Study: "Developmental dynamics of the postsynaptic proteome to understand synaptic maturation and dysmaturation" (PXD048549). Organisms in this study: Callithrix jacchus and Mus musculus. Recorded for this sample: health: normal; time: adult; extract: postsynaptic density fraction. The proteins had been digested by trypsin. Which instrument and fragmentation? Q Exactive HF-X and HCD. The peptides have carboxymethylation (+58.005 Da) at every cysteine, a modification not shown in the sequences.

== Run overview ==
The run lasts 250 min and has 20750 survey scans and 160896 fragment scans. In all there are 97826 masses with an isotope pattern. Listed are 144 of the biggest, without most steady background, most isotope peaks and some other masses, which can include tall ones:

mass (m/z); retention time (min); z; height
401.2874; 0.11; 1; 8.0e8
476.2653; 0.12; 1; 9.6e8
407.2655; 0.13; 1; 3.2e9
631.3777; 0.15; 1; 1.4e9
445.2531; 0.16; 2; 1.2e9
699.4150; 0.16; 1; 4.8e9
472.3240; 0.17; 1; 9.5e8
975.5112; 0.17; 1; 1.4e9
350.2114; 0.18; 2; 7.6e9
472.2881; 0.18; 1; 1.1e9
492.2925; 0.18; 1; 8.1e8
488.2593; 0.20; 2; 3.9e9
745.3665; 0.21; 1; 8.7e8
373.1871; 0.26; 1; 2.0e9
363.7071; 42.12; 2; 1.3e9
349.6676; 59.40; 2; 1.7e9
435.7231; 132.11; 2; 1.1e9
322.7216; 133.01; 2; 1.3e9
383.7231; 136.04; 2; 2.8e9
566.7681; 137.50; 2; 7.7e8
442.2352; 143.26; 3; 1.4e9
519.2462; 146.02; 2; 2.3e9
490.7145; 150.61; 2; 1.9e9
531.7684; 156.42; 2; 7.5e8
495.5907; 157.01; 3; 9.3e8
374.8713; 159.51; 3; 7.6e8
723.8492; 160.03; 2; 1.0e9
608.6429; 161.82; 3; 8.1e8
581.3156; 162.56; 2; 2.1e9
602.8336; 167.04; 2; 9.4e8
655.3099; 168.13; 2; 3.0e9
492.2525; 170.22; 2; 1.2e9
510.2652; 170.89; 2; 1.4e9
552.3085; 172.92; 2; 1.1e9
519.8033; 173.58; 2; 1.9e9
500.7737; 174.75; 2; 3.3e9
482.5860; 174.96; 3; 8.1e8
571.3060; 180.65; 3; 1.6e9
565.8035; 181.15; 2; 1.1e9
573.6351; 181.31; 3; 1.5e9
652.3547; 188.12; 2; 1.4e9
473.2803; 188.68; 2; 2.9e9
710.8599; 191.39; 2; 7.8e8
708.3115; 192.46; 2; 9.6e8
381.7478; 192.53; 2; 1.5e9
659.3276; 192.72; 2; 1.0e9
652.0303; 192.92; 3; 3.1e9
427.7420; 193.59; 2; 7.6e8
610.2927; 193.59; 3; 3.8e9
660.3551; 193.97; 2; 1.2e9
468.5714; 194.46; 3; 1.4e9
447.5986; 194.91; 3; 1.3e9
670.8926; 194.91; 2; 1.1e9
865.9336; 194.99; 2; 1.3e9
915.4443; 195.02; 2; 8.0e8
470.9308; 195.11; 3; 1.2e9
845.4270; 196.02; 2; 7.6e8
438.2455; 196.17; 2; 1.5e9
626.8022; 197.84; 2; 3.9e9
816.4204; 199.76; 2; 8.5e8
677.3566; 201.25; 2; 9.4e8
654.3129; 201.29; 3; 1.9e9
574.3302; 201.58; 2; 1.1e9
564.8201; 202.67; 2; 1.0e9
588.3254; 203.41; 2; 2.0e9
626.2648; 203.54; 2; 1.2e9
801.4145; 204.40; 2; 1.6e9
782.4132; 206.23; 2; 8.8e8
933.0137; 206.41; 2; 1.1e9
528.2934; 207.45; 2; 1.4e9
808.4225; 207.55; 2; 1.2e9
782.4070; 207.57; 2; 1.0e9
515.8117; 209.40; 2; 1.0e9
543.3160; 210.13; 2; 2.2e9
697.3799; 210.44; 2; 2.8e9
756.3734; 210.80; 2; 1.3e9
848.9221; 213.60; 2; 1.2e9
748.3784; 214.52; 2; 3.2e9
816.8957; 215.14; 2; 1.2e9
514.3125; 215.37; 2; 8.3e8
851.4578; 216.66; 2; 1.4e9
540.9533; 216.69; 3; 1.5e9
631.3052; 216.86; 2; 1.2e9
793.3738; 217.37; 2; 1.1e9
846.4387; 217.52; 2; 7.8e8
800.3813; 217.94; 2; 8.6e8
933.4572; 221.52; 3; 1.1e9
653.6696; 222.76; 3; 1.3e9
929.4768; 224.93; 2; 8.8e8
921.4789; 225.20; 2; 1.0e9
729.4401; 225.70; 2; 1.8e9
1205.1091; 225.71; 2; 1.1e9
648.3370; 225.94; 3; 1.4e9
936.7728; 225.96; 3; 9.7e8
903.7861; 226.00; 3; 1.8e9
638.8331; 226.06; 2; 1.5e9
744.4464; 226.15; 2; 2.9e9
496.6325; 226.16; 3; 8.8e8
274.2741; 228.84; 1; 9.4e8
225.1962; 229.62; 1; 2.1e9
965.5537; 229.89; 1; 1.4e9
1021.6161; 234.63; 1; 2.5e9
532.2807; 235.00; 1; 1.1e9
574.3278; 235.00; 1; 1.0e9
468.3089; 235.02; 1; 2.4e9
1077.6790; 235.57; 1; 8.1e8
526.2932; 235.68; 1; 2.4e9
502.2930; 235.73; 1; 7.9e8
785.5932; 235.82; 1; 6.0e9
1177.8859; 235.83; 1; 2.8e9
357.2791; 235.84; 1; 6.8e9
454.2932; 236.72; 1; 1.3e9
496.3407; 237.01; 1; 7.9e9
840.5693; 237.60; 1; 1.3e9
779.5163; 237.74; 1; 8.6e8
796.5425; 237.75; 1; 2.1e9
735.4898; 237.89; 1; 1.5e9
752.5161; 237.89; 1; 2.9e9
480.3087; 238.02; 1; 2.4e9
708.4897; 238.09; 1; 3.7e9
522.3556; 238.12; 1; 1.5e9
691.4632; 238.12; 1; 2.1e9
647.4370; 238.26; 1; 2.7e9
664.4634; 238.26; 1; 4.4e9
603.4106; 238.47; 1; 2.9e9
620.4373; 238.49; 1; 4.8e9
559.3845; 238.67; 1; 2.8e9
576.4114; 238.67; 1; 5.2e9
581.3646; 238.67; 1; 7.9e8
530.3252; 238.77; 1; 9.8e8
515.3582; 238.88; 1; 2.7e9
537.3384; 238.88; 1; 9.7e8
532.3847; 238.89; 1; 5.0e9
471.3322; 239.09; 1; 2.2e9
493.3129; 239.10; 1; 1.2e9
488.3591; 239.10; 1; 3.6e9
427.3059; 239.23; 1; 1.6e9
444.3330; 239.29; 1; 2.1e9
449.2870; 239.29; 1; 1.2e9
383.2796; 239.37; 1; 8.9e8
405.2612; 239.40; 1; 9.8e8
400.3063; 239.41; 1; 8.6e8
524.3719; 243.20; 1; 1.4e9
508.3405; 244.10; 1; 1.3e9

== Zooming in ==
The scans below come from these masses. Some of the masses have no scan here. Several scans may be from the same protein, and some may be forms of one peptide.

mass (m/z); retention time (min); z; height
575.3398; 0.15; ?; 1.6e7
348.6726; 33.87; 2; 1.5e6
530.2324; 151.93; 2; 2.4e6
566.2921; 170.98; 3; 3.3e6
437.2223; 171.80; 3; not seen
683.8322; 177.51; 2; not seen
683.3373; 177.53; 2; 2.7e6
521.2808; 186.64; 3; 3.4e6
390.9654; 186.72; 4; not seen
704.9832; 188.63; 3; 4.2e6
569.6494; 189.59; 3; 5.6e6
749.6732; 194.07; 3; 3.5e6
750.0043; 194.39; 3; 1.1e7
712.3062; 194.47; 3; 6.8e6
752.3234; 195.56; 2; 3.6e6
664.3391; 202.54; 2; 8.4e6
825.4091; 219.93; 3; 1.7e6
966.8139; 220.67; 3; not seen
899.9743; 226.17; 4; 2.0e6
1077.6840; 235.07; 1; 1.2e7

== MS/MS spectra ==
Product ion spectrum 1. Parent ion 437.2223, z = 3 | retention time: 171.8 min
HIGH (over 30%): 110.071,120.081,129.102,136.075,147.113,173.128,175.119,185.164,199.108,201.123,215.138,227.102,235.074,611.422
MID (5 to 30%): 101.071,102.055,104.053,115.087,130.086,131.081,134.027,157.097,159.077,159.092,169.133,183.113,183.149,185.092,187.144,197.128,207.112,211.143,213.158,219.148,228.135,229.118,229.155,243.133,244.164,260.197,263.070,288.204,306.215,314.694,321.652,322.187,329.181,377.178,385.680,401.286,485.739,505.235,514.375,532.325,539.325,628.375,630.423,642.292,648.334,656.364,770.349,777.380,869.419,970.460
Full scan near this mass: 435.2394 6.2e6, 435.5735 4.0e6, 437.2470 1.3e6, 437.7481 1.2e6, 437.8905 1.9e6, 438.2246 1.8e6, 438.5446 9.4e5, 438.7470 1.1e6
Fragment assignments: none
Proposed sequence: no peptide assigned

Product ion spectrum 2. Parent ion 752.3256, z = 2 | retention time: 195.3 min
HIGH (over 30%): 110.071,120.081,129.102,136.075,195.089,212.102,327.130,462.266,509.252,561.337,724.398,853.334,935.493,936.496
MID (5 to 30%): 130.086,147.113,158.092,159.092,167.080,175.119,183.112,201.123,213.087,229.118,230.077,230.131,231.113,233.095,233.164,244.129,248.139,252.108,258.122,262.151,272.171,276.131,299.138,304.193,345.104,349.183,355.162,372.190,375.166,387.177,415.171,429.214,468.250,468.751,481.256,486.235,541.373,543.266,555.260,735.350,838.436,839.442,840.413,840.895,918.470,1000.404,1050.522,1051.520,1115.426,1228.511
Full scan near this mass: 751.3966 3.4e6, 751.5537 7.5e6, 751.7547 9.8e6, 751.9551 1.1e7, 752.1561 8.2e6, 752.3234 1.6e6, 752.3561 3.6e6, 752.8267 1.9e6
Fragment assignments:
y1 147.113
y8 853.334
y9 1000.404
y10 1115.426
b2 276.131
y1-H2O 129.102
y1-NH3 130.086
b2-H2O 258.122
b3-NH3 372.190
b4-H2O 486.235
a2 248.139
immonium F 120.081
Proposed sequence: QFLDFGSSNACEK
Certainty: very strong, 99%
Protein: Protein-serine/threonine kinase (PDK2, F6PY58)

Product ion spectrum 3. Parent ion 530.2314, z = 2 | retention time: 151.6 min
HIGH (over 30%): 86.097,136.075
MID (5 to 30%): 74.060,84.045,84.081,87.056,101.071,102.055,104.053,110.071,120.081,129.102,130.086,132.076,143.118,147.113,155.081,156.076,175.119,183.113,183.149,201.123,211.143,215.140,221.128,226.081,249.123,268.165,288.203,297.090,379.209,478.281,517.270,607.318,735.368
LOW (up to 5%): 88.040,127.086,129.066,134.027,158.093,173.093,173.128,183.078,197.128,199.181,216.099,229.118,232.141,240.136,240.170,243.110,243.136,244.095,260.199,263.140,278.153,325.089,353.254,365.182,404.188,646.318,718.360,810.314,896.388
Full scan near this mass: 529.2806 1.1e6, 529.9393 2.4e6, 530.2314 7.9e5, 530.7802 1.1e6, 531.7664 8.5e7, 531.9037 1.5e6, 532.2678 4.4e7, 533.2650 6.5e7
Fragment assignments:
y1 175.119
y2 232.141
y3 379.209
y4 478.281
y5 607.318
y6 735.368
y7 896.388
b2 325.089
y1-NH3 158.093
y6-NH3 718.360
b6-H2O 810.314
a2 297.090
immonium E-H2O 84.045
immonium Q 101.071
immonium E 102.055
immonium F 120.081
immonium Y 136.075
Proposed sequence: YCQEVFGR
Certainty: very strong, 99%
Protein: Nesprin-1 (SYNE1, U3E960) (or a close relative)

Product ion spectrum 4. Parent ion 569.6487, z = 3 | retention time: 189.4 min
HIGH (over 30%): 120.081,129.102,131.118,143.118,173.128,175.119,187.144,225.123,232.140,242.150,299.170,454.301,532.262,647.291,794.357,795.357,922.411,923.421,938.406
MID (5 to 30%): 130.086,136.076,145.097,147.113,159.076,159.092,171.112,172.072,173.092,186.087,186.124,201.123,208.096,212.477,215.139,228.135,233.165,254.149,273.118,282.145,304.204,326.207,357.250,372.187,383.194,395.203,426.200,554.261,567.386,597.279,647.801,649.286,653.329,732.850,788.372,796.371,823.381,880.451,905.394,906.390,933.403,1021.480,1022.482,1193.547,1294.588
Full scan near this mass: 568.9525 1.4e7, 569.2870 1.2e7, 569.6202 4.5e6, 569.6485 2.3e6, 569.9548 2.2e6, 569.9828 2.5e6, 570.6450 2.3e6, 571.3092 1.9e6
Fragment assignments:
y1 147.113
y3 357.250
y4 454.301
y5 567.386
b2 173.092
y1-H2O 129.102
y1-NH3 130.086
b3-H2O 254.149
b4-H2O 383.194
a2 145.097
Proposed sequence: ATVESHESSLVLPPIK
Certainty: strong, 90%
Protein: Protein-serine/threonine kinase (PDK2, F6PY58)
Likely co-fragmented peptide: IQGLTGNVQFDHYGR/3 at m/z 568.95, with y1 175.119, y2 232.140, b2 242.150, b3 299.170, y3 395.203, y4 532.262, y5 647.291, y6 794.357, y7 922.411, y8 1021.480

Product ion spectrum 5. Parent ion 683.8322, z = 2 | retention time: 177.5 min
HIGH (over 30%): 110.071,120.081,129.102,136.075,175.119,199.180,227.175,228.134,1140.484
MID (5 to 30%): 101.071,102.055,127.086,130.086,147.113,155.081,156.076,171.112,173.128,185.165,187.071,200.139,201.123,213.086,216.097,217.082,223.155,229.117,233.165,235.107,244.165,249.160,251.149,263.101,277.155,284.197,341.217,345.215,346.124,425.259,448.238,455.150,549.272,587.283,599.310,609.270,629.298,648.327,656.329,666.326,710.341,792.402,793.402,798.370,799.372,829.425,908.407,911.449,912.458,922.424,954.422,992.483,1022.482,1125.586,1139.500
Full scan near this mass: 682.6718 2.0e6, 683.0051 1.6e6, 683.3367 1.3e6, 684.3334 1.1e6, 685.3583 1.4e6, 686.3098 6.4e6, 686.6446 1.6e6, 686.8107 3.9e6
Fragment assignments:
y1 147.113
y4 448.238
y8 792.402
y11 1139.500
b2 227.175
b3 284.197
y1-H2O 129.102
y1-NH3 130.086
a2 199.180
immonium E 102.055
y8 isotope 793.402
Proposed sequence: LLGECSGSIDSVK via the M+1 peak
Certainty: moderate, 65%
Protein: Nesprin-1 (SYNE1, U3E960), if the peptide is right

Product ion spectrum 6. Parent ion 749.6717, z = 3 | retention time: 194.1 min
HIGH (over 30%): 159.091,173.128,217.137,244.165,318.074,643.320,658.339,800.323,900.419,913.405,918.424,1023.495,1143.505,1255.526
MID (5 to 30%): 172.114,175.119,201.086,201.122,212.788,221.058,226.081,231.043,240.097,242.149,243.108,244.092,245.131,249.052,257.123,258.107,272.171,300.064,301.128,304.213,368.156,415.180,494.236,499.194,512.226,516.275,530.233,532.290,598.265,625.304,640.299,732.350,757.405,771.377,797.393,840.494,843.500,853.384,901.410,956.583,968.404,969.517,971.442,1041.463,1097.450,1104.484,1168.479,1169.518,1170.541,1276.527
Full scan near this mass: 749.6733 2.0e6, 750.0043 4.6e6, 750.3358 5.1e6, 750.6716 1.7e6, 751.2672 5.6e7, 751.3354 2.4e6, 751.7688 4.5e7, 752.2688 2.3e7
Fragment assignments:
y2 244.165
y6 658.339
y7 757.405
y8 918.424
y9 1104.484
b2 301.128
b4 530.233
b5 643.320
b6 771.377
b7 900.419
b8 971.442
b10 1143.505
b4-H2O 512.226
b5-H2O 625.304
internal EAG-H2O 240.097
internal AGD 244.092
internal EAG 258.107
internal PSTE 415.180
immonium W 159.091
Proposed sequence: HYQTIQEAGDWCVPSTEPK
Certainty: very strong, 99%
Protein: Protein-serine/threonine kinase (PDK2, F6PY58)

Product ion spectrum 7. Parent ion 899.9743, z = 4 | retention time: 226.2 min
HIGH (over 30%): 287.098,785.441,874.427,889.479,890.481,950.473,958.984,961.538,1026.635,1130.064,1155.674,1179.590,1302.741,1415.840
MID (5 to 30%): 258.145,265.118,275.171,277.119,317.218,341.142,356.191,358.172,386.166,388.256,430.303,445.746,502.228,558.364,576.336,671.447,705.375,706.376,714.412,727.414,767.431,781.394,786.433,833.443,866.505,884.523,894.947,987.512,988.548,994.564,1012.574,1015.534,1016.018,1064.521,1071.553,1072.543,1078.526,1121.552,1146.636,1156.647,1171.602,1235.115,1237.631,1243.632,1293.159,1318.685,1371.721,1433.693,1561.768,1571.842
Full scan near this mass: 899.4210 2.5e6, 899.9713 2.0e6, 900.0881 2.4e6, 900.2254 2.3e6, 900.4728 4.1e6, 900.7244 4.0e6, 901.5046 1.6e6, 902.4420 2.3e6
Fragment assignments:
y2 275.171
y3 388.256
y5 576.336
y6 705.375
y7 833.443
y8 961.538
y11 1318.685
y12 1433.693
y13 1561.768
y13^2+ 781.394
y15^2+ 894.947
y16^2+ 958.984
y17^2+ 1015.534
y18^2+ 1072.543
y19^2+ 1130.064
y20^2+ 1179.590
y21^2+ 1243.632
y22^2+ 1293.159
y28^3+ 1071.553
b7 714.412
b8 785.441
b9 884.523
b10 1012.574
y2-NH3 258.145
y16-NH3^2+ 950.473
y19-NH3^2+ 1121.552
y21-NH3^2+ 1235.115
b8-H2O 767.431
b9-H2O 866.505
b10-H2O 994.564
internal QVQ 356.191
Proposed sequence: LLTGSLEAVQVQVDNLQNLQDDLEKQETSLQK
Certainty: very strong, 99%
Protein: Nesprin-1 (SYNE1, U3E960)

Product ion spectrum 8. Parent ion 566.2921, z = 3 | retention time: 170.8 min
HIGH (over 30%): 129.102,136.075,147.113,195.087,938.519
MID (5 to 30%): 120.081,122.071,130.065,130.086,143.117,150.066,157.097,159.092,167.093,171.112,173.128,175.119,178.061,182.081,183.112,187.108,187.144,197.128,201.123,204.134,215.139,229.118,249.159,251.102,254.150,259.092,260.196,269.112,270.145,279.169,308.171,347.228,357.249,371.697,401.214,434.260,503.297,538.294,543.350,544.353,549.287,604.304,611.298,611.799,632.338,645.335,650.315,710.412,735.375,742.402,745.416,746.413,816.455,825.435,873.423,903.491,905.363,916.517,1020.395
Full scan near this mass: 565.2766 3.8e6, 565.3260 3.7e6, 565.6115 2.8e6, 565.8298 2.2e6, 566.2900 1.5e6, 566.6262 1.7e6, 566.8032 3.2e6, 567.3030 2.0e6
Fragment assignments:
y1 175.119
y4 503.297
y5 632.338
y6 745.416
y7 816.455
y8 903.491
y12^2+ 650.315
y14^2+ 735.375
Proposed sequence: GAVGLSGDHSALESQIR
Certainty: strong, 90%
Protein: Nesprin-1 (SYNE1, U3E960)
Likely co-fragmented peptide: GHLDYLSSLK/2 at m/z 566.81, with y1 147.113, b2 195.087, y2 260.196, b3 308.171, y3 347.228, y4 434.260, y6 710.412, y7 825.435, y8 938.519

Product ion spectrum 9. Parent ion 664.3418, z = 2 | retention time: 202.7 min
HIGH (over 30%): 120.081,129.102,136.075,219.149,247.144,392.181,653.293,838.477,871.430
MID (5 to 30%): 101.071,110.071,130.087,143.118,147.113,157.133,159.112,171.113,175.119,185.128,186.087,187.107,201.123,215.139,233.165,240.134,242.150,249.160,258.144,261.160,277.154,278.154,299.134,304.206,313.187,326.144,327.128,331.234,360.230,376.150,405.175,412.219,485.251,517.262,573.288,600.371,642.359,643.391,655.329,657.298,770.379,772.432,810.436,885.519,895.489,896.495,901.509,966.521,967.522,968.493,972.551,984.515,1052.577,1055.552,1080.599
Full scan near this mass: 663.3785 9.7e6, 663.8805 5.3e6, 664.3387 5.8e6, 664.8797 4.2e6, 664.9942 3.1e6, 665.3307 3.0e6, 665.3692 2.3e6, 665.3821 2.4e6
Fragment assignments:
y1 175.119
y3 485.251
y5 657.298
y6 770.379
y7 871.430
y8 984.515
y9 1055.552
b2 186.087
b4-H2O 326.144
b4-NH3 327.128
a1 101.071
parent-H2O^2+ 655.329
immonium F 120.081
immonium Y 136.075
Proposed sequence: QGSAITLGDFYR
Certainty: strong, 90%
Protein: Immunoglobulin like domain containing receptor 2 (ILDR2, A0A8I3W1Y7)

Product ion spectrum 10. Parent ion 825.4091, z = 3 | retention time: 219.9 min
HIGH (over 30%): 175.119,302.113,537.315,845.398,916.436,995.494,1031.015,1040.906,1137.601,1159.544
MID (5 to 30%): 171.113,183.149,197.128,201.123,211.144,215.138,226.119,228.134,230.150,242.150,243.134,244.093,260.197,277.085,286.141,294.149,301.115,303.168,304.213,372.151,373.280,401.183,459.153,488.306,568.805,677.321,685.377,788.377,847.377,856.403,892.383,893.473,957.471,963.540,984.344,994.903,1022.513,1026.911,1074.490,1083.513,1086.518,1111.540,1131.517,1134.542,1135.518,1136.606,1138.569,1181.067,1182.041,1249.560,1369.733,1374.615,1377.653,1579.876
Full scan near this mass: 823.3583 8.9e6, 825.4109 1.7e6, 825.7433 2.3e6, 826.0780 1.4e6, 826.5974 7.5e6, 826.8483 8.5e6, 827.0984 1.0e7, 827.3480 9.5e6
Fragment assignments:
y2 260.197
y3 373.280
y4 488.306
y9 1134.542
y10 1249.560
y11 1377.653
y17^2+ 995.494
y18^2+ 1031.015
y21^2+ 1181.067
b2 171.113
b3 286.141
y18-NH3^2+ 1022.513
y19-NH3^2+ 1086.518
internal GDQ 301.115
internal GDQA 372.151
Proposed sequence: IGDQASVQNALKDCQDLEDLIK
Certainty: very strong, 99%
Protein: Nesprin-1 (SYNE1, U3E960)

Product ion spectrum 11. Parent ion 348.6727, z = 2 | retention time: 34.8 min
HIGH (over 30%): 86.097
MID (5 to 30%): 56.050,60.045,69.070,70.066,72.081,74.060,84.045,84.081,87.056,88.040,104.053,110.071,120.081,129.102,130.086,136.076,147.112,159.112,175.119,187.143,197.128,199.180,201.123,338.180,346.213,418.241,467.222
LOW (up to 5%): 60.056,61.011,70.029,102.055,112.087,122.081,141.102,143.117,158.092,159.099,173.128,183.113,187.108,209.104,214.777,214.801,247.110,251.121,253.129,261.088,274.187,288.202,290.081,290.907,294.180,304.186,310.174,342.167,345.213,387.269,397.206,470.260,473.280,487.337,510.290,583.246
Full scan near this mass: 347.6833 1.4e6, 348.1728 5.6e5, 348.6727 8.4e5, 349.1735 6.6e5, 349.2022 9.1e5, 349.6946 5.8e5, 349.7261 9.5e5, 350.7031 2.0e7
Fragment assignments: none
Proposed sequence: no confident match

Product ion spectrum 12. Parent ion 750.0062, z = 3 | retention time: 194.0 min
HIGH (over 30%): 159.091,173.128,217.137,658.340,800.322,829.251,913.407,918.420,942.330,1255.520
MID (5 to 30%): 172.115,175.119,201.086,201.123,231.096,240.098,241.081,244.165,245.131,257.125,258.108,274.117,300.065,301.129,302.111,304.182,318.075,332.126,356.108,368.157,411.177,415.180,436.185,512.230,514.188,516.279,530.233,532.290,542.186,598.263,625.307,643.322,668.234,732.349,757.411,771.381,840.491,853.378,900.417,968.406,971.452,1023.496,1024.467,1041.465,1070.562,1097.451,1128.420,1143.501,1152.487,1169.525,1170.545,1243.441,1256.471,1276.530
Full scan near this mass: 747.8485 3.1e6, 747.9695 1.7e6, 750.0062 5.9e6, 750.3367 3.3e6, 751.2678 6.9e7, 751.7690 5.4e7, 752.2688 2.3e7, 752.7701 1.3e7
Fragment assignments:
y2 244.165
y6 658.340
y7 757.411
y8 918.420
b2 301.129
b4 530.233
b5 643.322
b6 771.381
b7 900.417
b8 971.452
b10 1143.501
b3-H2O 411.177
b4-H2O 512.230
b5-H2O 625.307
internal EAG-H2O 240.098
internal EAG 258.108
internal PSTE 415.180
immonium W 159.091
Proposed sequence: HYQTIQEAGDWCVPSTEPK via the M+1 peak
Certainty: very strong, 99%
Protein: Protein-serine/threonine kinase (PDK2, F6PY58)

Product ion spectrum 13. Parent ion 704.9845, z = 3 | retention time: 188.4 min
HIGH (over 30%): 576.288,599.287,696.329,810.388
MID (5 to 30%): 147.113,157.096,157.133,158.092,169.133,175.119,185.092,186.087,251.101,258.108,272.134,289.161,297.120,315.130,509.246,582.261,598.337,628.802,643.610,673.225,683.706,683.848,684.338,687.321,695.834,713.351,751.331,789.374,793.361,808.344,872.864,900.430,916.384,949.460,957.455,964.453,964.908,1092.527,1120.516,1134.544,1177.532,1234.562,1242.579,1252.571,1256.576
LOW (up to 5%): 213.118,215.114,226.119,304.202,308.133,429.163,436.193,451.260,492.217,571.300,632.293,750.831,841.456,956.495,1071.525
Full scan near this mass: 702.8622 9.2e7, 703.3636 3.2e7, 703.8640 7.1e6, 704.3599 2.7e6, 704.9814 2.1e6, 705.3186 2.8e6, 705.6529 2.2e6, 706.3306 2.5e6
Fragment assignments:
y1 175.119
y3 451.260
y4 598.337
y5 713.351
y6 841.456
y7 956.495
y8 1071.525
y10 1256.576
y10^2+ 628.802
y12^2+ 750.831
y13^2+ 808.344
y14^2+ 872.864
y15^2+ 916.384
y16^2+ 964.908
y16^3+ 643.610
y1-NH3 158.092
y5-NH3 696.329
a2 157.133
internal PSED 429.163
internal PSEDED 673.225
y12^2+ isotope 751.331
Proposed sequence: ALPSEDEDGQDDKDFYLR
Certainty: very strong, 99%
Protein: Nesprin-1 (SYNE1, U3E960)

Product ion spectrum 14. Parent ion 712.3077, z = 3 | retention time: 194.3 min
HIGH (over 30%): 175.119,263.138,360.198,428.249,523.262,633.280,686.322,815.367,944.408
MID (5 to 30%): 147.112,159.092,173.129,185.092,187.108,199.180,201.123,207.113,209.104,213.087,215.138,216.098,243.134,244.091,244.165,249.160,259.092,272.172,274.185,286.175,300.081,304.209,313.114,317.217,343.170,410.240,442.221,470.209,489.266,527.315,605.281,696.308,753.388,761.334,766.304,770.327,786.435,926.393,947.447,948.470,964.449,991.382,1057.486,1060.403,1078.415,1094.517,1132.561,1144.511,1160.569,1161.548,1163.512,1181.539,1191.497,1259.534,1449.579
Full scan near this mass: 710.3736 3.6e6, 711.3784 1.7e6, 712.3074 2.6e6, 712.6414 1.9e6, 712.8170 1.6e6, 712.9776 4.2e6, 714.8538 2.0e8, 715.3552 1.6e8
Fragment assignments:
y1 175.119
y3 360.198
y4 523.262
y5 686.322
y6 815.367
y7 944.408
y8 1057.486
y9 1144.511
y10 1259.534
b2 209.104
b5 470.209
b6 633.280
b7 761.334
b9 991.382
b10 1078.415
b11 1191.497
b13 1449.579
y3-NH3 343.170
y7-H2O 926.393
b10-H2O 1060.403
a6 605.281
a11 1163.512
internal SL-CO 173.129
internal SL 201.123
internal LE-CO 215.138
internal QD-CO 216.098
internal LE 243.134
internal QD 244.091
internal EE 259.092
Proposed sequence: AHGGFYQDDSLEEYYGQR
Certainty: very strong, 99%
Protein: Immunoglobulin like domain containing receptor 2 (ILDR2, A0A8I3W1Y7)

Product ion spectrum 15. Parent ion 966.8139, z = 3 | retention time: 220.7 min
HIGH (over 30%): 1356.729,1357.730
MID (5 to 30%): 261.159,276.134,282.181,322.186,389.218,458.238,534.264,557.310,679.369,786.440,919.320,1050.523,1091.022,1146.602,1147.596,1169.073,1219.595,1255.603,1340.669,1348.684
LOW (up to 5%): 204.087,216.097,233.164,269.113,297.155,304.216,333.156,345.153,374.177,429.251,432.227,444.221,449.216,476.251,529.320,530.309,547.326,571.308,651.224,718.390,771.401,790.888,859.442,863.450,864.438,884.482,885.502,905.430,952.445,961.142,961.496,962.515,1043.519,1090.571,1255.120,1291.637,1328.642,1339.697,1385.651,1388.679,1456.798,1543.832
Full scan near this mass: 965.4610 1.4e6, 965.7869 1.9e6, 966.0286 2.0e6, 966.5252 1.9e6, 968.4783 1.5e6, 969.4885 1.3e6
Fragment assignments:
y7 863.450
y7^2+ 432.227
y14^2+ 790.888
y20^2+ 1091.022
y22^2+ 1169.073
y23^2+ 1219.595
y24^2+ 1255.120
y25^2+ 1328.642
y26^2+ 1385.651
b7 718.390
y16-NH3^2+ 905.430
b4-NH3 444.221
parent-NH3^3+ 961.142
Proposed sequence: KNFATGVPAVSMDELAAFADSYGQRPR
Certainty: strong, 90%
Protein: Immunoglobulin like domain containing receptor 2 (ILDR2, A0A8I3W1Y7)
Likely co-fragmented peptide: LFQSVPIGQSVNLVLCR/2 at m/z 966.03, with b2 261.159, b3 389.218, y3 449.216, b4 476.251, y10 1146.602, y12 1356.729

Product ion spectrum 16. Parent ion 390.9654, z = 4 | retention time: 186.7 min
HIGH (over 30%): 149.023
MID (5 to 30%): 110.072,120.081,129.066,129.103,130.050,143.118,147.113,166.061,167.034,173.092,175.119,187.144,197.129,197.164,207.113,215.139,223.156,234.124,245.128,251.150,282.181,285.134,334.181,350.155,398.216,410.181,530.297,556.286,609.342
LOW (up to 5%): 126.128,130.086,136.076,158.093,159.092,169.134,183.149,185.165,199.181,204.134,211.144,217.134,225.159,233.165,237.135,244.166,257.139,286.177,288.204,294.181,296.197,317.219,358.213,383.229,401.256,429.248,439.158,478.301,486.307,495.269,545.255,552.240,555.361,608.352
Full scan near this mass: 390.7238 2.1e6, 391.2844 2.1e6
Fragment assignments:
y1 147.113
y2 204.134
y3 317.219
y11^2+ 609.342
y1-H2O 129.103
y1-NH3 130.086
a2 215.139
immonium H 110.072
Proposed sequence: EITIVHDADLHIGK
Certainty: strong, 90%
Protein: Immunoglobulin like domain containing receptor 2 (ILDR2, A0A8I3W1Y7)

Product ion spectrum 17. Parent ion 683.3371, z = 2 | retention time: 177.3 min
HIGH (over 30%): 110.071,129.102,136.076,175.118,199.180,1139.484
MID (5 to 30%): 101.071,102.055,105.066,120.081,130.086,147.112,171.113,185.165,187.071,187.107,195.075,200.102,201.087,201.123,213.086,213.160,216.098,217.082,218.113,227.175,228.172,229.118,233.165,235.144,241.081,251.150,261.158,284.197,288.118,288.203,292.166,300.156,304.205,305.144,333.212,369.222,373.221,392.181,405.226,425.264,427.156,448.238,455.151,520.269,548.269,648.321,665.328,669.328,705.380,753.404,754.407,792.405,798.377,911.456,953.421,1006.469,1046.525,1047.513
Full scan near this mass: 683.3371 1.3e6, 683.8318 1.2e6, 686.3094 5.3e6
Fragment assignments:
y1 147.112
y3 333.212
y4 448.238
y7 705.380
y8 792.405
y9 953.421
y11 1139.484
b2 227.175
b3 284.197
y1-H2O 129.102
y1-NH3 130.086
y2-H2O 228.172
a2 199.180
internal LGE 300.156
immonium E 102.055
Proposed sequence: LLGECSGSIDSVK
Certainty: strong, 90%
Protein: Nesprin-1 (SYNE1, U3E960)

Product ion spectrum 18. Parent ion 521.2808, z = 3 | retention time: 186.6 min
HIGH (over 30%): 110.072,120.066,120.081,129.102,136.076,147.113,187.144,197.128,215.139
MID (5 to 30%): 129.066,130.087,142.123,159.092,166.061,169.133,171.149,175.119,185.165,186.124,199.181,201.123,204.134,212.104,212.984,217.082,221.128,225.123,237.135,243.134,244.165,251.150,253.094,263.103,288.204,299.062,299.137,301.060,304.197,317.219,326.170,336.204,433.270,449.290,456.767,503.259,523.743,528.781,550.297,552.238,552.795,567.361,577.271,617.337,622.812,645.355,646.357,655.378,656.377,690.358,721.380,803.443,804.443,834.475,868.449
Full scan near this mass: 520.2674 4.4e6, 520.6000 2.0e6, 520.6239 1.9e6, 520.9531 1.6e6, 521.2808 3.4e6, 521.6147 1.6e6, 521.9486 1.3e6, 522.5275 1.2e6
Fragment assignments:
y1 147.113
y2 204.134
y3 317.219
y5 567.361
y8 868.449
y9^2+ 503.259
y10^2+ 552.795
b2 243.134
b11^2+ 622.812
y1-H2O 129.102
y1-NH3 130.087
y2-H2O 186.124
b2-H2O 225.123
b3-H2O 326.170
a2 215.139
immonium H 110.072
Proposed sequence: EITIVHDADLHIGK via the M+1 peak
Certainty: strong, 90%
Protein: Immunoglobulin like domain containing receptor 2 (ILDR2, A0A8I3W1Y7)

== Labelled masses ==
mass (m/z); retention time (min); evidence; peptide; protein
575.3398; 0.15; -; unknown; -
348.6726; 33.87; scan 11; unknown; -
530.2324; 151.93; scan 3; YCQEVFGR; SYNE1 (or a close relative)
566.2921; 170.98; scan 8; GAVGLSGDHSALESQIR; SYNE1
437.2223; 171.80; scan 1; unknown; -
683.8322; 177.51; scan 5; LLGECSGSIDSVK via the M+1 peak (uncertain); SYNE1, if the peptide is right
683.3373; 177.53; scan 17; LLGECSGSIDSVK; SYNE1
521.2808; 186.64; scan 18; EITIVHDADLHIGK via the M+1 peak; ILDR2
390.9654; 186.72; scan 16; EITIVHDADLHIGK; ILDR2
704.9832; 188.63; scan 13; ALPSEDEDGQDDKDFYLR; SYNE1
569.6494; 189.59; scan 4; ATVESHESSLVLPPIK; PDK2
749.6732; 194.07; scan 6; HYQTIQEAGDWCVPSTEPK; PDK2
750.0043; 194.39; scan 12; HYQTIQEAGDWCVPSTEPK via the M+1 peak; PDK2
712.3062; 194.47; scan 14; AHGGFYQDDSLEEYYGQR; ILDR2
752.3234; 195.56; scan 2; QFLDFGSSNACEK; PDK2
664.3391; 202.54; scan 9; QGSAITLGDFYR; ILDR2
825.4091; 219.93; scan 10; IGDQASVQNALKDCQDLEDLIK; SYNE1
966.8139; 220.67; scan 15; KNFATGVPAVSMDELAAFADSYGQRPR; ILDR2
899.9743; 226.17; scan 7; LLTGSLEAVQVQVDNLQNLQDDLEKQETSLQK; SYNE1
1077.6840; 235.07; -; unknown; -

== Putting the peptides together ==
- Scans 2, 4, 6 and 12: 3 peptides of Protein-serine/threonine kinase (PDK2, F6PY58). These scans cover residues 35-47, 265-280 and 387-405 of its 413 residues.
- Scans 3, 7, 8, 10, 13 and 17: 6 peptides of Nesprin-1 (SYNE1, U3E960). These scans cover residues 7051-7072, 7158-7189, 8195-8202, 8302-8336 and 8376-8388 of its 8797 residues. 1 of the peptides could also come from a close relative. Scan 5 may belong here too.
- Scans 9, 14, 15, 16 and 18: 4 peptides of Immunoglobulin like domain containing receptor 2 (ILDR2, A0A8I3W1Y7). These scans cover residues 107-118, 121-134, 416-442 and 464-481 of its 640 residues.